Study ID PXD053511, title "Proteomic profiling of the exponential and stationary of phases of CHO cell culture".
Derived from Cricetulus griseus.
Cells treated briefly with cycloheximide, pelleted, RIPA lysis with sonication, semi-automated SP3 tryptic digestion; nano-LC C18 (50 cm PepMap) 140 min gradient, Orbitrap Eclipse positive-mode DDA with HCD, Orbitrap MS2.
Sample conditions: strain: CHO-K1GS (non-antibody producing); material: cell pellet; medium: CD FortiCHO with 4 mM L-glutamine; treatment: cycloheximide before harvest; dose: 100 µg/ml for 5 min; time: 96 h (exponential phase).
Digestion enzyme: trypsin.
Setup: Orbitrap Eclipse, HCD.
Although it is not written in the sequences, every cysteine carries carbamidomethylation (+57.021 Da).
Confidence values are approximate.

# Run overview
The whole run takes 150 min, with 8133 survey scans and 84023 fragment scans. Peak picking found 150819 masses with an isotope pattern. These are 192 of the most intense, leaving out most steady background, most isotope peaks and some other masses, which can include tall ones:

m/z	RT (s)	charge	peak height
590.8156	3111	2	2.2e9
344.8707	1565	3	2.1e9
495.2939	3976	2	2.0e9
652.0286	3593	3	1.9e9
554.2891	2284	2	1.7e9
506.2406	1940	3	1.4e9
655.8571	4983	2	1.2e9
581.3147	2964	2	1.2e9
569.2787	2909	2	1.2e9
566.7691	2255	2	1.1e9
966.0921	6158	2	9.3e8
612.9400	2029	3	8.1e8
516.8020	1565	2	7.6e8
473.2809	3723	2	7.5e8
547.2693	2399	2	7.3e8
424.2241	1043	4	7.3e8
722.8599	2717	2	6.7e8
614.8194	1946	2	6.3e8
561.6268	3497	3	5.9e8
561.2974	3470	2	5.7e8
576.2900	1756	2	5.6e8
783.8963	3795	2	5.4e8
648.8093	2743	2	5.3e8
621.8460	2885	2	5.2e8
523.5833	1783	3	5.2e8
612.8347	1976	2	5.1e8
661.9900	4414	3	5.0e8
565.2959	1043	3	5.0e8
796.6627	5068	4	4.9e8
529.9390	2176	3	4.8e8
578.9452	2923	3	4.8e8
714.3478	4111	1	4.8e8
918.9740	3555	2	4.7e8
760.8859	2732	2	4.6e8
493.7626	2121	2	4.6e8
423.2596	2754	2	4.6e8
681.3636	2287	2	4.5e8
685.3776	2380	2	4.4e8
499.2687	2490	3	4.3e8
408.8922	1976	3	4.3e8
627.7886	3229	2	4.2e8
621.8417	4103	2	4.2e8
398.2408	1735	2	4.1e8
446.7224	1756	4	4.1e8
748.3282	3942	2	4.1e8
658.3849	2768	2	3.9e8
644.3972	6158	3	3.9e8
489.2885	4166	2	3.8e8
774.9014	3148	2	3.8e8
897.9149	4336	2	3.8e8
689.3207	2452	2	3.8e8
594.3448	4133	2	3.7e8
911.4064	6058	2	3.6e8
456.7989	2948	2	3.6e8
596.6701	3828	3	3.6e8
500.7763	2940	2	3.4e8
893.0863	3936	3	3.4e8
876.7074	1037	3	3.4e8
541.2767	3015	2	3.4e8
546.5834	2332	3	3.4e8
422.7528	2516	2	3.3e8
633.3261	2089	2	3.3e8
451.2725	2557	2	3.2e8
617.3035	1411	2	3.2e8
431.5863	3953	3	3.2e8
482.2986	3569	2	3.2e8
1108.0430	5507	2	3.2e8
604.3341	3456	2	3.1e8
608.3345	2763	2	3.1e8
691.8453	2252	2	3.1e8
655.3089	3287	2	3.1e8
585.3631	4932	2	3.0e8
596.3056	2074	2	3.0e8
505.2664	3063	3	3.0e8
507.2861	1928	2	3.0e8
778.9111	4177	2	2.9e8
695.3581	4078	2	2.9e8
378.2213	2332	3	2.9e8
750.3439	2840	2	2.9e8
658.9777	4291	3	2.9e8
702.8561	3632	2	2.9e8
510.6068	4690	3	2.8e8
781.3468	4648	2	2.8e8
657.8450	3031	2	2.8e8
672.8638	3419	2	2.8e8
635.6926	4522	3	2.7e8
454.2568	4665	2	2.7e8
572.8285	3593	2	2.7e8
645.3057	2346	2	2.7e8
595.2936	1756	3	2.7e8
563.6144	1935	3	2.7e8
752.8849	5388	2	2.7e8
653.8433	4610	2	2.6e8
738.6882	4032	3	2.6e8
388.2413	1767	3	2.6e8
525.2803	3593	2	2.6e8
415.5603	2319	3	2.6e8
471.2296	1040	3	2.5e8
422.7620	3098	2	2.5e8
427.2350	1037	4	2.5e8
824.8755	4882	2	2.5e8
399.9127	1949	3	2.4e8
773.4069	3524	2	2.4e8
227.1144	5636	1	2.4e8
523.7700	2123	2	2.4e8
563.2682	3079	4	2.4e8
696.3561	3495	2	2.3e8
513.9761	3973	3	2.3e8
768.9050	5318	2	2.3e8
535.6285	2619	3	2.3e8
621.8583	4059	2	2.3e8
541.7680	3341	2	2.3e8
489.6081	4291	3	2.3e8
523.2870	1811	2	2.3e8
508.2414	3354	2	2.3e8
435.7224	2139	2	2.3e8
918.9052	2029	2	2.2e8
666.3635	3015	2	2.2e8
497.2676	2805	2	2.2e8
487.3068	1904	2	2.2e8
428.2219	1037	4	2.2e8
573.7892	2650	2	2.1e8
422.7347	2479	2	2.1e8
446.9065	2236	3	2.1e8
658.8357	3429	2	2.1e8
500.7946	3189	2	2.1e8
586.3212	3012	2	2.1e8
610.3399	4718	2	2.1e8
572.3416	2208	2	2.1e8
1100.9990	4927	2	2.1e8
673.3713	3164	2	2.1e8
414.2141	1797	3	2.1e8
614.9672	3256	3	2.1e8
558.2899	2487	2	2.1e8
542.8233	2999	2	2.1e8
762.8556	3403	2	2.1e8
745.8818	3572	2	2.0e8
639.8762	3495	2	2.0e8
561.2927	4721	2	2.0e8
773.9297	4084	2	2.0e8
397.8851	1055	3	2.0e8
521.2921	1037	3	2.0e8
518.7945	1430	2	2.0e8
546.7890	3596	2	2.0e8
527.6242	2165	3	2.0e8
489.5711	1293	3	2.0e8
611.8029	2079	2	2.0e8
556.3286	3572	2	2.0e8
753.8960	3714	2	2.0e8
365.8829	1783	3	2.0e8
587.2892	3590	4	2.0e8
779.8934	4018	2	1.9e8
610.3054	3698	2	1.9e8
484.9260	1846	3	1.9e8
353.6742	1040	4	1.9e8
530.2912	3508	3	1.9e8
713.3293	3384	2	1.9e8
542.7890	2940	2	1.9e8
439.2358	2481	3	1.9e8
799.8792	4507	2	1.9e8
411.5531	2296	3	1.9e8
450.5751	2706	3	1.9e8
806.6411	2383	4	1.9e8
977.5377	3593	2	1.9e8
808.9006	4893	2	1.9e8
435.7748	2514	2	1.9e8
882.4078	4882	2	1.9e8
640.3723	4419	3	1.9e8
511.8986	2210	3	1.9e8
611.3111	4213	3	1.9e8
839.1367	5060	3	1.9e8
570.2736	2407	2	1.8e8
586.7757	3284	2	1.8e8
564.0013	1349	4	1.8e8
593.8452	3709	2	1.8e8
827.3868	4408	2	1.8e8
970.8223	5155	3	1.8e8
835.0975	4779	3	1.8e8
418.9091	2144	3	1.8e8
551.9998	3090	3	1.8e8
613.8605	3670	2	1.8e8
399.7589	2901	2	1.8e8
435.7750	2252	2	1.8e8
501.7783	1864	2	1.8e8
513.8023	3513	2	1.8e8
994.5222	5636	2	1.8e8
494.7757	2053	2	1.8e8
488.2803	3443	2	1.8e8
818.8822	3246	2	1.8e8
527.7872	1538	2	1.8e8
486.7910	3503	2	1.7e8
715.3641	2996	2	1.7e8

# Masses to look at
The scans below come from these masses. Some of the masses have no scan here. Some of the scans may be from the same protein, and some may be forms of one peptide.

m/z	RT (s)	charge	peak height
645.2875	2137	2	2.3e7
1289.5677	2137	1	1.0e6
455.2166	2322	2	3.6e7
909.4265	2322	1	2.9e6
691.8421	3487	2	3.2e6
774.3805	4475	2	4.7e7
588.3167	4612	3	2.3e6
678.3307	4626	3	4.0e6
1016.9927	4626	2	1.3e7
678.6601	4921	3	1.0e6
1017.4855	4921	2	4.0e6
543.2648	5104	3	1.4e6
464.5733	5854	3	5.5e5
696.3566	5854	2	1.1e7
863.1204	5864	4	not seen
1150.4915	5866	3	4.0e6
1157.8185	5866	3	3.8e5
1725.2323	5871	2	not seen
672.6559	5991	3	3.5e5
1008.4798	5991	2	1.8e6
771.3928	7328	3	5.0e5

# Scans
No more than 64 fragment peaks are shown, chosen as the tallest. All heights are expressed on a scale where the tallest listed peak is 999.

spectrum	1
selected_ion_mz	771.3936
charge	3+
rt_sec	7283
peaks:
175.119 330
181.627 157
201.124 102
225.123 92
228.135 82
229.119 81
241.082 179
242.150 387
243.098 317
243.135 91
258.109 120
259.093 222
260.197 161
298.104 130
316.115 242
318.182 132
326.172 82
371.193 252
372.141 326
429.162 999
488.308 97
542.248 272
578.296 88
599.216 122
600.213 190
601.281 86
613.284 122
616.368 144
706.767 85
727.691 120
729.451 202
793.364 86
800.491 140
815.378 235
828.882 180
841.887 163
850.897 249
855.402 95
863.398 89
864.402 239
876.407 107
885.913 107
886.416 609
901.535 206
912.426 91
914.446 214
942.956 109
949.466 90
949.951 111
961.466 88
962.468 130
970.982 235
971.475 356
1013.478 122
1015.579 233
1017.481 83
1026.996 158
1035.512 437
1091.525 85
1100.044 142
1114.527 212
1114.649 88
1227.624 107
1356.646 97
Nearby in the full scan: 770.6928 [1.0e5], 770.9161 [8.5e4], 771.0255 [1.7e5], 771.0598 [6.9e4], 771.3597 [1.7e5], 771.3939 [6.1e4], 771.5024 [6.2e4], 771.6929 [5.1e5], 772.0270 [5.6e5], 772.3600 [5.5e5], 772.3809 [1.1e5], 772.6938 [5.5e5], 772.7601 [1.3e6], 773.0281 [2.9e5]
Annotation: no ion series assigned
Interpretation: no reliable match
Several fragments fit a peptide of similar m/z: IQEITEQLEITTSEYEKEK, charge 3, m/z 771.06; its peaks: 242.150 b2 | 371.193 b3 | 912.426 y7 | 1013.478 y8 | 1114.527 y9 | 1356.646 y11

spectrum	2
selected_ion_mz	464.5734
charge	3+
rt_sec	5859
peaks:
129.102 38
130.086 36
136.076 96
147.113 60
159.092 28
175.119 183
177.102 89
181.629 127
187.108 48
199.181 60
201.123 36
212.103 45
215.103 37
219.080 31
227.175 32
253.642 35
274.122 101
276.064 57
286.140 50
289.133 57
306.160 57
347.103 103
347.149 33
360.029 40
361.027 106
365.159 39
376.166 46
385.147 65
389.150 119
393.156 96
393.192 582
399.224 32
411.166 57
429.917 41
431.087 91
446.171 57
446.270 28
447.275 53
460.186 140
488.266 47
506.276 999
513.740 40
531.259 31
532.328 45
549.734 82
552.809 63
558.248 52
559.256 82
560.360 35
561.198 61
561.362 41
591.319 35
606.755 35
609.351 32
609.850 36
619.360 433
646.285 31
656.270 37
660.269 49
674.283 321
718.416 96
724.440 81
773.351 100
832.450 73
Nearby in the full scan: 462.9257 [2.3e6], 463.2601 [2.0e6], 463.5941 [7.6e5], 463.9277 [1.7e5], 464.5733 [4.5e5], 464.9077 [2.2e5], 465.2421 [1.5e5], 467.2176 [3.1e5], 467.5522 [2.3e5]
Annotation: 175.119 y1 | 187.108 int. VD-CO | 199.181 int. LL-CO | 201.123 int. LS | 215.103 int. VD | 219.080 int. SM | 227.175 int. LL | 253.642 y4^2 | 274.122 b2 | 276.064 int. CD | 286.140 int. DAV | 289.133 y2-NH3 | 306.160 y2 | 347.103 int. CDA | 376.166 y3-NH3 | 389.150 b3 | 393.192 y3 | 446.171 int. CDAV | 460.186 b4 | 488.266 y4-H2O | 506.276 y4 | 531.259 a5 | 559.256 b5 | 619.360 y5 | 646.285 a6 | 656.270 b6-H2O | 674.283 b6 | 773.351 b7
Interpretation: LCDAVDVLLSMR
Confidence: very strong

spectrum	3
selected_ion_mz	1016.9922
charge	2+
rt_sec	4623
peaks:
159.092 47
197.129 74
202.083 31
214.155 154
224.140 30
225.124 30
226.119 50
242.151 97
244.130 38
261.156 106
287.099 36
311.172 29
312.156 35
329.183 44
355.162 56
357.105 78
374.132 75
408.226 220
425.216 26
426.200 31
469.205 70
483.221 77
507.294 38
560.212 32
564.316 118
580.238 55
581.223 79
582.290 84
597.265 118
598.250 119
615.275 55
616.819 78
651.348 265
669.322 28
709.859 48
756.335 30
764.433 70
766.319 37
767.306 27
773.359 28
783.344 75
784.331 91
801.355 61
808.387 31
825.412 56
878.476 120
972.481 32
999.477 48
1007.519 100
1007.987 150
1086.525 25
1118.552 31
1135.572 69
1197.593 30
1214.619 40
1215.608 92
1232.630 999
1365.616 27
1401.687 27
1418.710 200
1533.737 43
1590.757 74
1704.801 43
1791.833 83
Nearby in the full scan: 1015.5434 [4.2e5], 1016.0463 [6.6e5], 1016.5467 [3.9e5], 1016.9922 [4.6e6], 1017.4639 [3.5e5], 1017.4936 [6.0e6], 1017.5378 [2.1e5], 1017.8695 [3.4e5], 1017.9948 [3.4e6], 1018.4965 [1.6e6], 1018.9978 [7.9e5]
Annotation: 159.092 W immonium | 202.083 int. SN | 214.155 a2 | 224.140 b2-H2O | 225.124 b2-NH3 | 226.119 int. PQ | 242.151 b2 | 244.130 y2-NH3 | 261.156 y2 | 287.099 int. NGD | 311.172 b3-H2O | 312.156 b3-NH3 | 329.183 b3 | 355.162 int. PQE | 374.132 int. SNGD | 408.226 y3 | 425.216 b4-H2O | 426.200 b4-NH3 | 469.205 int. PQEN | 483.221 b5-NH3 | 507.294 y4 | 564.316 y5 | 582.290 int. PQENI | 597.265 b6-H2O | 598.250 b6-NH3 | 615.275 b6 | 616.819 y11^2 | 651.348 y6 | 669.322 int. PQENIS | 709.859 y12^2 | 764.433 y7 | 773.359 a7 | 783.344 b7-H2O | 784.331 b7-NH3 | 801.355 b7 | 878.476 y8 | 1007.519 y9 | 1007.987 prec-H2O^2 | 1118.552 y10-NH3 | 1135.572 y10 | 1214.619 y11-H2O | 1215.608 y11-NH3 | 1232.630 y11 | 1365.616 b12-NH3 | 1401.687 y12-NH3 | 1418.710 y12 | 1533.737 y13 | 1590.757 y14 | 1704.801 y15 | 1791.833 y16
Interpretation: QLSNGDWPQENISGVFNK
Confidence: very strong

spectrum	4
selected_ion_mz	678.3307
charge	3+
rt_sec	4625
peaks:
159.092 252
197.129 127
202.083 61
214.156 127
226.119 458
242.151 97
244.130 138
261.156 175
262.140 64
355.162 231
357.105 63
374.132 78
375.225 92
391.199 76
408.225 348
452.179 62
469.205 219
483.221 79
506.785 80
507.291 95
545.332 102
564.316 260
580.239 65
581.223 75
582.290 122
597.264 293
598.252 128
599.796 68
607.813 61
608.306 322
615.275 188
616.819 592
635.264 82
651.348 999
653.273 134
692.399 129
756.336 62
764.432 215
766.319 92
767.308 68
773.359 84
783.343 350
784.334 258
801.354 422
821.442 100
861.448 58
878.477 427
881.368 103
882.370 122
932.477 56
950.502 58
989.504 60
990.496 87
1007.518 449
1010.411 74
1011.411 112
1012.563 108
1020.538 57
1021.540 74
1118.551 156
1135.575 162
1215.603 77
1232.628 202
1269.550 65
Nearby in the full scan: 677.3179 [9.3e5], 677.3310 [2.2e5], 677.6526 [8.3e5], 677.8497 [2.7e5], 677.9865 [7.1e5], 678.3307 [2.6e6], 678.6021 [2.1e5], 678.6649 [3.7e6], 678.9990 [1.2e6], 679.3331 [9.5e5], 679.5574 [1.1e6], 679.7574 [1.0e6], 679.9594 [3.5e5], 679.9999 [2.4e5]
The same neutral mass as scan 3, at another charge and at about the same time. Recurring here: scan 3's y5, y6, y7, y8, y9, y10, y11 and y11^2.
Annotation: 159.092 W immonium | 202.083 int. SN | 214.156 a2 | 226.119 int. PQ | 242.151 b2 | 244.130 y2-NH3 | 261.156 y2 | 355.162 int. PQE | 374.132 int. SNGD | 391.199 y3-NH3 | 408.225 y3 | 469.205 int. PQEN | 483.221 b5-NH3 | 507.291 y4 | 564.316 y5 | 582.290 int. PQENI | 597.264 b6-H2O | 598.252 b6-NH3 | 607.813 y11-H2O^2 | 608.306 y11-NH3^2 | 615.275 b6 | 616.819 y11^2 | 651.348 y6 | 764.432 y7 | 773.359 a7 | 783.343 b7-H2O | 784.334 b7-NH3 | 801.354 b7 | 861.448 y8-NH3 | 878.477 y8 | 989.504 y9-H2O | 990.496 y9-NH3 | 1007.518 y9 | 1118.551 y10-NH3 | 1135.575 y10 | 1215.603 y11-NH3 | 1232.628 y11 | 1269.550 b11
Interpretation: QLSNGDWPQENISGVFNK
Confidence: very strong
Apparently also in the isolation window: DRYMSPMEAQEFGILDK, charge 3, m/z 677.32; its peaks: 262.140 y2 | 375.225 y3 | 545.332 y5 | 653.273 b5 | 692.399 y6 | 821.442 y7 | 881.368 b7 | 1010.411 b8 | 1020.538 y9

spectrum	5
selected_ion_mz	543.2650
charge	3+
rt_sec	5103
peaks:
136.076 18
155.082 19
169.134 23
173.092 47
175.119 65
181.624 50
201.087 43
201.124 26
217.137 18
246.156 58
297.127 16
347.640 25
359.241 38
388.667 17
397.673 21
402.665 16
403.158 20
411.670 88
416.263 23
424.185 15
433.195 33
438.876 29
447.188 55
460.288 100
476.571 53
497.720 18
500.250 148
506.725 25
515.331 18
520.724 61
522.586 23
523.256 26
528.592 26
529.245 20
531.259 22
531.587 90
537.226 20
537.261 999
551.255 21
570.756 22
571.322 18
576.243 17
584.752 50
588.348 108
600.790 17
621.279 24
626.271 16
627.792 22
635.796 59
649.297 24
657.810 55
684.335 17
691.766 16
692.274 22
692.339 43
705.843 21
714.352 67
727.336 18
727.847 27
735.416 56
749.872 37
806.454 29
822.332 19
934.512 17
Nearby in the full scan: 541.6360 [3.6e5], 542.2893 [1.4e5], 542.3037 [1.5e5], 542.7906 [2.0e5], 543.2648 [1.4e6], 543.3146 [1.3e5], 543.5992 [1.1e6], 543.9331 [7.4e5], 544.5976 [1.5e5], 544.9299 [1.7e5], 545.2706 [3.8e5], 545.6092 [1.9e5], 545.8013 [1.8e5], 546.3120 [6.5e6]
Annotation: no ion series assigned
Interpretation: unassigned

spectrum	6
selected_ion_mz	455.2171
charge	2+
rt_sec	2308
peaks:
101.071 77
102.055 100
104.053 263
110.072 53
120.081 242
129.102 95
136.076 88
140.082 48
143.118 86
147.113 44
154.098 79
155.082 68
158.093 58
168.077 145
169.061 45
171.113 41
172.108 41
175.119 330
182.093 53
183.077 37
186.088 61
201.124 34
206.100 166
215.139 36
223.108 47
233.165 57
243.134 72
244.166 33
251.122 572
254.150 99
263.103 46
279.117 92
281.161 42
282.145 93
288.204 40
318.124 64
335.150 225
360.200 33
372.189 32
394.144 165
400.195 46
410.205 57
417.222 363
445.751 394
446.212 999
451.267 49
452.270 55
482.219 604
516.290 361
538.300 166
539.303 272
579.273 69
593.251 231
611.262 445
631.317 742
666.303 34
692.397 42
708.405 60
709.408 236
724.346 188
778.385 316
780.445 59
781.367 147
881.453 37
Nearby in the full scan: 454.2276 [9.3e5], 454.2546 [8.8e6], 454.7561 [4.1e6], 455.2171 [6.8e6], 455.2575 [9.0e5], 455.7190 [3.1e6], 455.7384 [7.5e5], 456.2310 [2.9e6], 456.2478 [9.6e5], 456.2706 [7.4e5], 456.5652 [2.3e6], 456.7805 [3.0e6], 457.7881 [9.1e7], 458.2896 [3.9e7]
Annotation: 101.071 a1 | 102.055 E immonium | 120.081 F immonium | 143.118 int. GL-CO | 158.093 a2 | 168.077 b2-H2O | 169.061 b2-NH3 | 171.113 int. GL | 175.119 y1 | 186.088 b2 | 215.139 int. LE-CO | 243.134 int. LE | 281.161 b3-H2O | 282.145 b3-NH3 | 318.124 y2-NH3 | 335.150 y2 | 410.205 b4-H2O | 446.212 prec-H2O^2 | 482.219 y3 | 593.251 y4-H2O | 611.262 y4 | 724.346 y5 | 781.367 y6
Interpretation: QGLEFCR
Confidence: very strong

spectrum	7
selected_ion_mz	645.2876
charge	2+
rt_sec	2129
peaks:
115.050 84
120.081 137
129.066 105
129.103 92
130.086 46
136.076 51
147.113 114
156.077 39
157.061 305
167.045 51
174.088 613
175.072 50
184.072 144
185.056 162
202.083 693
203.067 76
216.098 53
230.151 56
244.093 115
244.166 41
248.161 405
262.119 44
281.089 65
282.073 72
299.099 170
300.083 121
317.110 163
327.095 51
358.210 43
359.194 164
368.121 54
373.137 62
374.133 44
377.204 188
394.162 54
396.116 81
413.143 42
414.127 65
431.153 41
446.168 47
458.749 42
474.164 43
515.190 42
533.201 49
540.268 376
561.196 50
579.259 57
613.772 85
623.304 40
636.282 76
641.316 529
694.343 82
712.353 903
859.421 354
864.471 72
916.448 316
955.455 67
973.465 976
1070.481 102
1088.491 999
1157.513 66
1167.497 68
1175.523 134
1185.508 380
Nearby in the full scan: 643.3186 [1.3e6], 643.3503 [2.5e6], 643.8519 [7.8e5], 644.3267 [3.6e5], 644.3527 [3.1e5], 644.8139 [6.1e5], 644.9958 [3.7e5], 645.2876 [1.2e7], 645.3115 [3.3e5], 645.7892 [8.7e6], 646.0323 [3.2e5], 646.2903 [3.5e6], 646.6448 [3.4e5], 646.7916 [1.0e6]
Annotation: 115.050 int. GG | 120.081 F immonium | 129.103 y1-H2O | 130.086 y1-NH3 | 136.076 Y immonium | 147.113 y1 | 174.088 a2 | 175.072 int. SD-CO | 184.072 b2-H2O | 185.056 b2-NH3 | 202.083 b2 | 203.067 int. SD | 230.151 y2-H2O | 248.161 y2 | 262.119 int. GGF | 299.099 b3-H2O | 300.083 b3-NH3 | 317.110 b3 | 359.194 y3-H2O | 374.133 b4 | 377.204 y3 | 394.162 int. TYE | 413.143 b5-H2O | 414.127 b5-NH3 | 431.153 b5 | 540.268 y4 | 561.196 b6-NH3 | 579.259 y11-H2O^2 | 623.304 y5-H2O | 636.282 prec-H2O^2 | 641.316 y5 | 694.343 y6-H2O | 712.353 y6 | 859.421 y7 | 916.448 y8 | 955.455 y9-H2O | 973.465 y9 | 1070.481 y10-H2O | 1088.491 y10 | 1157.513 y11-H2O | 1175.523 y11
Interpretation: NSDGGFATYETK
Confidence: very strong

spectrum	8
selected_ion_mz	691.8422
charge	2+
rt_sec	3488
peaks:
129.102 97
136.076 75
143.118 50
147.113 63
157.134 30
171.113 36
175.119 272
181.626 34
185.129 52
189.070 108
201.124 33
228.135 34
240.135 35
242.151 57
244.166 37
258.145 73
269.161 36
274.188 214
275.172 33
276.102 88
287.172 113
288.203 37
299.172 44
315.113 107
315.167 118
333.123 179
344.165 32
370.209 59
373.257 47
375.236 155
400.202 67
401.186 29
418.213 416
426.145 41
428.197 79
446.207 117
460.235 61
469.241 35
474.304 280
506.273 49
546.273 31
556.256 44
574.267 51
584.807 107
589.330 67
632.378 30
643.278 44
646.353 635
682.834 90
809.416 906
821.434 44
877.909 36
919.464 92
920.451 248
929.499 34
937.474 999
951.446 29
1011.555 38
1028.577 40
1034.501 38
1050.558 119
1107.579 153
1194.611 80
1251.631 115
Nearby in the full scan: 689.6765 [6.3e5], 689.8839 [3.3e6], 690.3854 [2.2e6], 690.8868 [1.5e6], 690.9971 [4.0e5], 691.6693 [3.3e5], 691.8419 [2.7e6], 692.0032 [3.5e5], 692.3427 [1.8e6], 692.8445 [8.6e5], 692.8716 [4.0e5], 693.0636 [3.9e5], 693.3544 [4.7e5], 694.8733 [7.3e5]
Annotation: 136.076 Y immonium | 143.118 int. GI-CO | 171.113 int. GI | 175.119 y1 | 189.070 b2 | 201.124 int. SL | 240.135 int. SGI-H2O | 242.151 int. IQ | 258.145 int. SGI | 276.102 b3 | 288.203 y2 | 299.172 int. GIQ | 315.113 b4-H2O | 315.167 y6-NH3^2 | 333.123 b4 | 375.236 y3 | 418.213 a5 | 428.197 b5-H2O | 446.207 b5 | 460.235 y8-H2O^2 | 469.241 y8^2 | 474.304 y4 | 546.273 a6 | 556.256 b6-H2O | 574.267 b6 | 589.330 y5 | 646.353 y6 | 682.834 prec-H2O^2 | 809.416 y7 | 919.464 y8-H2O | 920.451 y8-NH3 | 937.474 y8 | 1050.558 y9 | 1107.579 y10 | 1194.611 y11 | 1251.631 y12
Interpretation: MGSGIQYGDVSLR
Confidence: very strong

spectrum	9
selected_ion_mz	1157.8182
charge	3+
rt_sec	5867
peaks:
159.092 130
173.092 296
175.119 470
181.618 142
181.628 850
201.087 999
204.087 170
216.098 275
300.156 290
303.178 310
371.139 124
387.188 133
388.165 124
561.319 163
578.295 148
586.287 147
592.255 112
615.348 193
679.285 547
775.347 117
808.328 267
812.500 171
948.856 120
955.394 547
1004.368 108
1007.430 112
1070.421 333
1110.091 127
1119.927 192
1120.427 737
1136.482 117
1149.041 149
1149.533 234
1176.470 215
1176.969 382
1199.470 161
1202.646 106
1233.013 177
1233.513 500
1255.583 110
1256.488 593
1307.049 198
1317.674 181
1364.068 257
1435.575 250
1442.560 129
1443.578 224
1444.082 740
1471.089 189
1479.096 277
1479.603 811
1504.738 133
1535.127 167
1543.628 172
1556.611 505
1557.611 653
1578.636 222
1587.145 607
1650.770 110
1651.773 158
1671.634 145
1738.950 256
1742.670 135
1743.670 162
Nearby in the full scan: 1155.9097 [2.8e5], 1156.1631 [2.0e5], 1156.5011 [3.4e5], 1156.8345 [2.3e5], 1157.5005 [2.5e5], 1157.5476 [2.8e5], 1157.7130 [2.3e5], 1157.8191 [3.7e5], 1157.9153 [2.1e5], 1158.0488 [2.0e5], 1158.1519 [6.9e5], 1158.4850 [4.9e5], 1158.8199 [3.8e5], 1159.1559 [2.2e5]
Annotation: no ion series assigned
Interpretation: no confident match

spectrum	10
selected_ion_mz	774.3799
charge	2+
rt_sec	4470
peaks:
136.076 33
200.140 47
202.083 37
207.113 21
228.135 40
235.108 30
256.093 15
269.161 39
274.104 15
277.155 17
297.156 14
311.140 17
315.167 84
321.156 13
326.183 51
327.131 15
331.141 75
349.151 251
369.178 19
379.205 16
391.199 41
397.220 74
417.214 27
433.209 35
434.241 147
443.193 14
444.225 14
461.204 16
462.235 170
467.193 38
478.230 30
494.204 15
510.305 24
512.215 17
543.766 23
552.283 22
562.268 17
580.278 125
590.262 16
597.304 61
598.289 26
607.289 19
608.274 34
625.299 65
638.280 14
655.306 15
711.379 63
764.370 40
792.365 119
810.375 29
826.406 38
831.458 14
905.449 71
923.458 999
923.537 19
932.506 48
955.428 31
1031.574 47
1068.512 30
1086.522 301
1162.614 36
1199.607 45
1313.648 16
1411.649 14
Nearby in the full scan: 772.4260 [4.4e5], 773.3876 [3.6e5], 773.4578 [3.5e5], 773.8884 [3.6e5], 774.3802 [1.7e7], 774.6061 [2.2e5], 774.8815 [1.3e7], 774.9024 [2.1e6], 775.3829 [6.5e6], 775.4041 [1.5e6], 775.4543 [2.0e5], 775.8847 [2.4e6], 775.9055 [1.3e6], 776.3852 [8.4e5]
Annotation: 136.076 Y immonium | 200.140 int. NL-CO | 202.083 int. SN | 207.113 a2 | 228.135 int. NL | 235.108 b2 | 269.161 y2 | 277.155 int. LY | 297.156 int. SNL-H2O | 315.167 int. SNL | 321.156 a3 | 326.183 y3 | 327.131 int. PDN | 331.141 b3-H2O | 349.151 b3 | 391.199 int. NLY | 397.220 y4 | 434.241 a4 | 444.225 b4-H2O | 462.235 b4 | 478.230 int. SNLY | 510.305 y5 | 543.766 y10^2 | 597.304 a5 | 598.289 int. PDNSLA | 607.289 b5-H2O | 608.274 b5-NH3 | 625.299 b5 | 711.379 y7 | 826.406 y8 | 905.449 y9-H2O | 923.458 y9 | 1068.512 y10-H2O | 1086.522 y10 | 1199.607 y11 | 1313.648 y12
Interpretation: FSNLYPDNSLAGHL
Confidence: very strong
Apparently also in the isolation window: DASLMVTNDGATILK, charge 2, m/z 774.90; its peaks: 274.104 b3 | 831.458 y8 | 932.506 y9 | 1031.574 y10 | 1162.614 y11

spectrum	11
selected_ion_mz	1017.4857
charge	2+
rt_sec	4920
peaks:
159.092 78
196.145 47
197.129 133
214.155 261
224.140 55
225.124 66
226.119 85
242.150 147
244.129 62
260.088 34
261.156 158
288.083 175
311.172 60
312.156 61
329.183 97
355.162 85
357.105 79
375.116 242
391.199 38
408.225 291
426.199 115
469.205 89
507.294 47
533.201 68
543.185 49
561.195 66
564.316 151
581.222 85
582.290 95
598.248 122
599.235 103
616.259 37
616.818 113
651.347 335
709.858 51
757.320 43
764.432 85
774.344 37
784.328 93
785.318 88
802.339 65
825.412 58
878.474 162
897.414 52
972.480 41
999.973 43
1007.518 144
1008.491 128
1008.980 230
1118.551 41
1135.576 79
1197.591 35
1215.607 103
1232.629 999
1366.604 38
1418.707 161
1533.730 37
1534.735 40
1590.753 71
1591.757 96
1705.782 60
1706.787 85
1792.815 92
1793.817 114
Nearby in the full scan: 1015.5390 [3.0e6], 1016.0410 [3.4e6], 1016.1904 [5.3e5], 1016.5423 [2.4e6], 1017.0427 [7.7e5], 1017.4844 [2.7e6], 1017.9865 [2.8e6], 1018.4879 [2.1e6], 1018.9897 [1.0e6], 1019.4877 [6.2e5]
Relative to scan 4, the neutral mass is about 0.99 Da heavier. Recurring here: scan 4's y5, y6, y7, y8, y9, y10, y11 and y11^2. Shifted by that mass: scan 4's b6 to 616.259, b7 to 802.339.
Annotation: 159.092 W immonium | 214.155 a2 | 224.140 b2-H2O | 225.124 b2-NH3 | 226.119 int. PQ | 242.150 b2 | 244.129 y2-NH3 | 260.088 int. SN[Deamidated]G | 261.156 y2 | 288.083 int. N[Deamidated]GD | 311.172 b3-H2O | 312.156 b3-NH3 | 329.183 b3 | 355.162 int. PQE | 375.116 int. SN[Deamidated]GD | 391.199 y3-NH3 | 408.225 y3 | 426.199 b4-H2O | 469.205 int. PQEN | 507.294 y4 | 564.316 y5 | 582.290 int. PQENI | 598.248 b6-H2O | 599.235 b6-NH3 | 616.259 b6 | 616.818 y11^2 | 651.347 y6 | 709.858 y12^2 | 764.432 y7 | 774.344 a7 | 784.328 b7-H2O | 785.318 b7-NH3 | 802.339 b7 | 878.474 y8 | 1007.518 y9 | 1008.980 prec-NH3^2 | 1118.551 y10-NH3 | 1135.576 y10 | 1215.607 y11-NH3 | 1232.629 y11 | 1366.604 b12-NH3 | 1418.707 y12 | 1533.730 y13 | 1534.735 y13 M+1 | 1590.753 y14 | 1591.757 y14 M+1 | 1705.782 y15 | 1706.787 y15 M+1 | 1792.815 y16 | 1793.817 y16 M+1
Interpretation: QLSN[Deamidated]GDWPQENISGVFNK
Confidence: very strong

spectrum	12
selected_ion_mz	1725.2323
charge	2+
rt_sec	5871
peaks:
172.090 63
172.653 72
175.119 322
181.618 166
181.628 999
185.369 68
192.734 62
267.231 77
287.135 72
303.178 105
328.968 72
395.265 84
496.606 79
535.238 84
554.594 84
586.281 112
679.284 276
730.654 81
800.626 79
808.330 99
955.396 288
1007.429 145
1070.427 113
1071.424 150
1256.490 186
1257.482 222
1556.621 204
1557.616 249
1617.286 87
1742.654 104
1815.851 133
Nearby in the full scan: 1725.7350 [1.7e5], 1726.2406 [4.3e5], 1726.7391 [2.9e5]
Annotation: 175.119 y1 | 287.135 int. SQA | 303.178 y2 | 535.238 int. CNFL | 586.281 b6 | 679.284 y5 | 808.330 y6 | 955.396 y7 | 1007.429 b9 | 1070.427 y8 | 1071.424 y8 M+1 | 1256.490 y10 | 1556.621 y13 | 1557.616 y13 M+1 | 1742.654 y15
Interpretation: AEVSQACNFLLSQQMADGGWGEDFESCEQR
Confidence: strong

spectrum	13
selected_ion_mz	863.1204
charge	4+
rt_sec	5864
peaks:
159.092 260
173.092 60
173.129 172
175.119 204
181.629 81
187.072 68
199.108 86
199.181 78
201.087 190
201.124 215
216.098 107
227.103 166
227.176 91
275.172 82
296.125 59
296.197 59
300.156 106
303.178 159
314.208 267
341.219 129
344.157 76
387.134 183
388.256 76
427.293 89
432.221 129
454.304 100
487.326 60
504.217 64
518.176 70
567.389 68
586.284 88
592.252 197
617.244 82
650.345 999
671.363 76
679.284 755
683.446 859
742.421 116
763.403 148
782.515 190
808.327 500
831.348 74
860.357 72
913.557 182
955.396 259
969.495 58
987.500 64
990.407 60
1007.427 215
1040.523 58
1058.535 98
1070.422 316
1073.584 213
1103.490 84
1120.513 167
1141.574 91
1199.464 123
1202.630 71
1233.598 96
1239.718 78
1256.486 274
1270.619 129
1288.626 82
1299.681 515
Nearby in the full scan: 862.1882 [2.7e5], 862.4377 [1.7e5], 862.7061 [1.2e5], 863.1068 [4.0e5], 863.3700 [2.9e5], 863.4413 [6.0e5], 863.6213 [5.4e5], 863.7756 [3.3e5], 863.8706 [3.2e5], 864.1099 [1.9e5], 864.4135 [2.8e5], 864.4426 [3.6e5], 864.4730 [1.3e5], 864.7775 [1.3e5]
The same neutral mass as scan 12, at another charge and at about the same time. Shared peaks include scan 12's b9, y1, y2, y5, y6, y7, y8 and y10.
Annotation: 159.092 W immonium | 173.092 a2 | 175.119 y1 | 201.087 b2 | 300.156 b3 | 303.178 y2 | 344.157 int. SQQ | 432.221 y3 | 586.284 b6 | 592.252 y4 | 679.284 y5 | 808.327 y6 | 860.357 b8 | 955.396 y7 | 990.407 b9-NH3 | 1007.427 b9 | 1070.422 y8 | 1103.490 b10-NH3 | 1120.513 b10 | 1199.464 y9 | 1233.598 b11 | 1256.486 y10
Interpretation: AEVSQACNFLLSQQMADGGWGEDFESCEQR
Confidence: very strong
Apparently also in the isolation window: SILIDESTQATEPECMVPVVLGAK, charge 3, m/z 863.11; its peaks: 201.124 b2 | 275.172 y3 | 314.208 b3 | 388.256 y4 | 427.293 b4 | 487.326 y5 | 671.363 b6 | 683.446 y7 | 782.515 y8 | 913.557 y9 | 987.500 b9 | 1058.535 b10 | 1073.584 y10 | 1202.630 y11 | 1288.626 b12 | 1299.681 y12

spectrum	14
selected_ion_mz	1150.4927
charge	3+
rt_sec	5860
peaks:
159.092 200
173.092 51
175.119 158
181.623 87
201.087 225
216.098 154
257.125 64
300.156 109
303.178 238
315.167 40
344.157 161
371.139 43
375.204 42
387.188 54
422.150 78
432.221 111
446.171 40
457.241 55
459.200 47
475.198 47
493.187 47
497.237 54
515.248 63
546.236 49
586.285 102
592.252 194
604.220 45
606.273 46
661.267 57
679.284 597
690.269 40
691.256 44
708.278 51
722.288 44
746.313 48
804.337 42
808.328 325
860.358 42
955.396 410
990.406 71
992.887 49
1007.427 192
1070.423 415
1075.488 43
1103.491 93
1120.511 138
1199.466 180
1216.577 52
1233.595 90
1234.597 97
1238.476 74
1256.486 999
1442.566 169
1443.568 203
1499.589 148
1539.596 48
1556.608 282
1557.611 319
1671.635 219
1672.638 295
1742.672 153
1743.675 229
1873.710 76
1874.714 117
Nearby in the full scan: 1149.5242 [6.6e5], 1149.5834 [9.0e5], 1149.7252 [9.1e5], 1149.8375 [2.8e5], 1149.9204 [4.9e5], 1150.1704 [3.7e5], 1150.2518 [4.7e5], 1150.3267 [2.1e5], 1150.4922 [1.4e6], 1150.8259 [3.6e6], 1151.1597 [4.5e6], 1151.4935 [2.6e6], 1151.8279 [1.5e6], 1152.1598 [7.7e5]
The same neutral mass as scan 13, in a different charge state and at about the same time. The peaks in common include that scan's y3, y4, y5, y6, y7, y8, y9 and y10.
Annotation: 159.092 W immonium | 173.092 a2 | 175.119 y1 | 201.087 b2 | 216.098 int. SQ | 257.125 int. QQ | 300.156 b3 | 303.178 y2 | 315.167 int. VSQ | 344.157 int. SQQ | 375.204 int. NFL | 387.188 b4 | 422.150 int. CNF | 432.221 y3 | 446.171 int. QMAD | 457.241 int. LSQQ | 459.200 int. QQMA | 475.198 int. SQQM | 493.187 int. ACNF | 497.237 b5-H2O | 515.248 b5 | 586.285 b6 | 592.252 y4 | 679.284 y5 | 746.313 b7 | 808.328 y6 | 860.358 b8 | 955.396 y7 | 990.406 b9-NH3 | 1007.427 b9 | 1070.423 y8 | 1103.491 b10-NH3 | 1120.511 b10 | 1199.466 y9 | 1216.577 b11-NH3 | 1233.595 b11 | 1234.597 b11 M+1 | 1238.476 y10-H2O | 1256.486 y10 | 1442.566 y11 | 1443.568 y11 M+1 | 1499.589 y12 | 1539.596 y13-NH3 | 1556.608 y13 | 1557.611 y13 M+1 | 1671.635 y14 | 1672.638 y14 M+1 | 1742.672 y15 | 1743.675 y15 M+1 | 1873.710 y16 | 1874.714 y16 M+1
Interpretation: AEVSQACNFLLSQQMADGGWGEDFESCEQR
Confidence: very strong

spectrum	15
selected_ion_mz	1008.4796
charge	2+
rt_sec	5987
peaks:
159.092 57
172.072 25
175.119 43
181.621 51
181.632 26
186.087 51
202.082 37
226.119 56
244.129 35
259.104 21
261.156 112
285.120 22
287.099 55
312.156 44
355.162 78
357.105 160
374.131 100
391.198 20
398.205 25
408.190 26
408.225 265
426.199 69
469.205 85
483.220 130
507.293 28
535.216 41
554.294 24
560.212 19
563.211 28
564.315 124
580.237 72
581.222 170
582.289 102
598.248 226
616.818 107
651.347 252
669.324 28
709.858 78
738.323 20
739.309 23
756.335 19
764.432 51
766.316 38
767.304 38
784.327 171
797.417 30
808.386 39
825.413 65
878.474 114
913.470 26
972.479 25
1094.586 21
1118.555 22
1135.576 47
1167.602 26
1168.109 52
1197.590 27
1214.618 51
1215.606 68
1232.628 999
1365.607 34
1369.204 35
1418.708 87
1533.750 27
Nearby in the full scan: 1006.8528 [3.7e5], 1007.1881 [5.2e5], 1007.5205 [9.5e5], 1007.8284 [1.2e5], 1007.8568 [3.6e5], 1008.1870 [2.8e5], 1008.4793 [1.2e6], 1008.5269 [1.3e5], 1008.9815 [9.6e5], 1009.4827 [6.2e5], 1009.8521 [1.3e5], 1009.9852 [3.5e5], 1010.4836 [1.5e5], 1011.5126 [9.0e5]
Compared with scan 3, the neutral mass is about 17.03 Da lighter. Shared peaks include that scan's y6, y7, y8, y10, y11, y11^2, y12 and y12^2. Moved by the same mass: scan 3's b3 to 312.156, b6 to 598.248, b7 to 784.327.
Annotation: 159.092 W immonium | 172.072 int. NG | 202.082 int. SN | 226.119 int. PQ | 244.129 y2-NH3 | 259.104 int. SNG | 261.156 y2 | 287.099 int. NGD | 312.156 b3 | 355.162 int. PQE | 374.131 int. SNGD | 391.198 y3-NH3 | 398.205 a4 | 408.190 b4-H2O | 408.225 y3 | 426.199 b4 | 469.205 int. PQEN | 483.220 b5 | 507.293 y4 | 564.315 y5 | 580.237 b6-H2O | 581.222 b6-NH3 | 582.289 int. PQENI | 598.248 b6 | 616.818 y11^2 | 651.347 y6 | 669.324 int. PQENIS | 709.858 y12^2 | 756.335 a7 | 764.432 y7 | 766.316 b7-H2O | 767.304 b7-NH3 | 784.327 b7 | 878.474 y8 | 1118.555 y10-NH3 | 1135.576 y10 | 1214.618 y11-H2O | 1215.606 y11-NH3 | 1232.628 y11 | 1365.607 b12 | 1418.708 y12
Interpretation: [Gln->pyro-Glu]-QLSNGDWPQENISGVFNK
Confidence: very strong

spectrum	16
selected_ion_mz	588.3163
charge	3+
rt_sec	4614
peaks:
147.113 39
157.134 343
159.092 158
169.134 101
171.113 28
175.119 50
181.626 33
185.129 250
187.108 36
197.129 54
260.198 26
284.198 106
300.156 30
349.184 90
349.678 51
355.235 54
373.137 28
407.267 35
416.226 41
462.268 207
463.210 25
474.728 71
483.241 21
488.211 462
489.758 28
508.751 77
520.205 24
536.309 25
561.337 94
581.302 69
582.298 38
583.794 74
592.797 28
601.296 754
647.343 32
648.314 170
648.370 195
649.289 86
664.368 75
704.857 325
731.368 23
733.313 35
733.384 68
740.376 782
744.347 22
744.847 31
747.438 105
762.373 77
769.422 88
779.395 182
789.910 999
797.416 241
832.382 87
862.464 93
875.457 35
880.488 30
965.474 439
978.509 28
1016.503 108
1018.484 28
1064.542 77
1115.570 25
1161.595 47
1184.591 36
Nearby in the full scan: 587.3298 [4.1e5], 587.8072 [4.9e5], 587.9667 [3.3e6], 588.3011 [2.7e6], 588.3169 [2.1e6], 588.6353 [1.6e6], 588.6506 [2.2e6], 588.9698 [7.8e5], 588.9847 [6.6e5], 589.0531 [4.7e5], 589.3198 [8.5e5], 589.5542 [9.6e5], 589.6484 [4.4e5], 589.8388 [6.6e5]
Annotation: no ion series assigned
Interpretation: none found
Several fragments fit a peptide of similar m/z: RTDDIPVWDQEFLK, charge 3, m/z 587.97; its peaks: 147.113 y1 | 260.198 y2 | 407.267 y3 | 488.211 b4 | 536.309 y4 | 601.296 b5 | 664.368 y5 | 779.395 y6 | 797.416 b7 | 965.474 y7 | 1064.542 y8 | 1161.595 y9

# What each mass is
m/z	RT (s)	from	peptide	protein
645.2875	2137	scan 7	NSDGGFATYETK	Lss
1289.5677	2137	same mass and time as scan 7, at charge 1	NSDGGFATYETK	Lss
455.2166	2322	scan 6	QGLEFCR	Lss
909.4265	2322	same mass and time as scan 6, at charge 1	QGLEFCR	Lss
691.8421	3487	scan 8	MGSGIQYGDVSLR	Rab4b
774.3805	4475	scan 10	FSNLYPDNSLAGHL	Lss
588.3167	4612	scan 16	unknown	-
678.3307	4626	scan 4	QLSNGDWPQENISGVFNK	Lss
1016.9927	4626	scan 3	QLSNGDWPQENISGVFNK	Lss
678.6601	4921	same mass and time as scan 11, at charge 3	QLSN[Deamidated]GDWPQENISGVFNK	Lss
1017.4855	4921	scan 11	QLSN[Deamidated]GDWPQENISGVFNK	Lss
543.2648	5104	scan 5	unknown	-
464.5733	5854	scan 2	LCDAVDVLLSMR	Lss
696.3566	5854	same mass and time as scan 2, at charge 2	LCDAVDVLLSMR	Lss
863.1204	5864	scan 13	AEVSQACNFLLSQQMADGGWGEDFESCEQR	Lss
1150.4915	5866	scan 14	AEVSQACNFLLSQQMADGGWGEDFESCEQR	Lss
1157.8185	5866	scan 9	unknown	-
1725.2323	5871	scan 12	AEVSQACNFLLSQQMADGGWGEDFESCEQR	Lss
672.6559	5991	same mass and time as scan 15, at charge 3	[Gln->pyro-Glu]-QLSNGDWPQENISGVFNK	Lss
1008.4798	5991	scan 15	[Gln->pyro-Glu]-QLSNGDWPQENISGVFNK	Lss
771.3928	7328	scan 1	unknown	-

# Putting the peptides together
- Scans 2, 3, 4, 6, 7, 10, 11, 12, 13, 14 and 15: 6 peptides of Terpene cyclase/mutase family member (Lss, G3H8Y0). These scans cover residues 485-508, 564-570, 612-641, 683-700 and 721-734 of its 734 residues.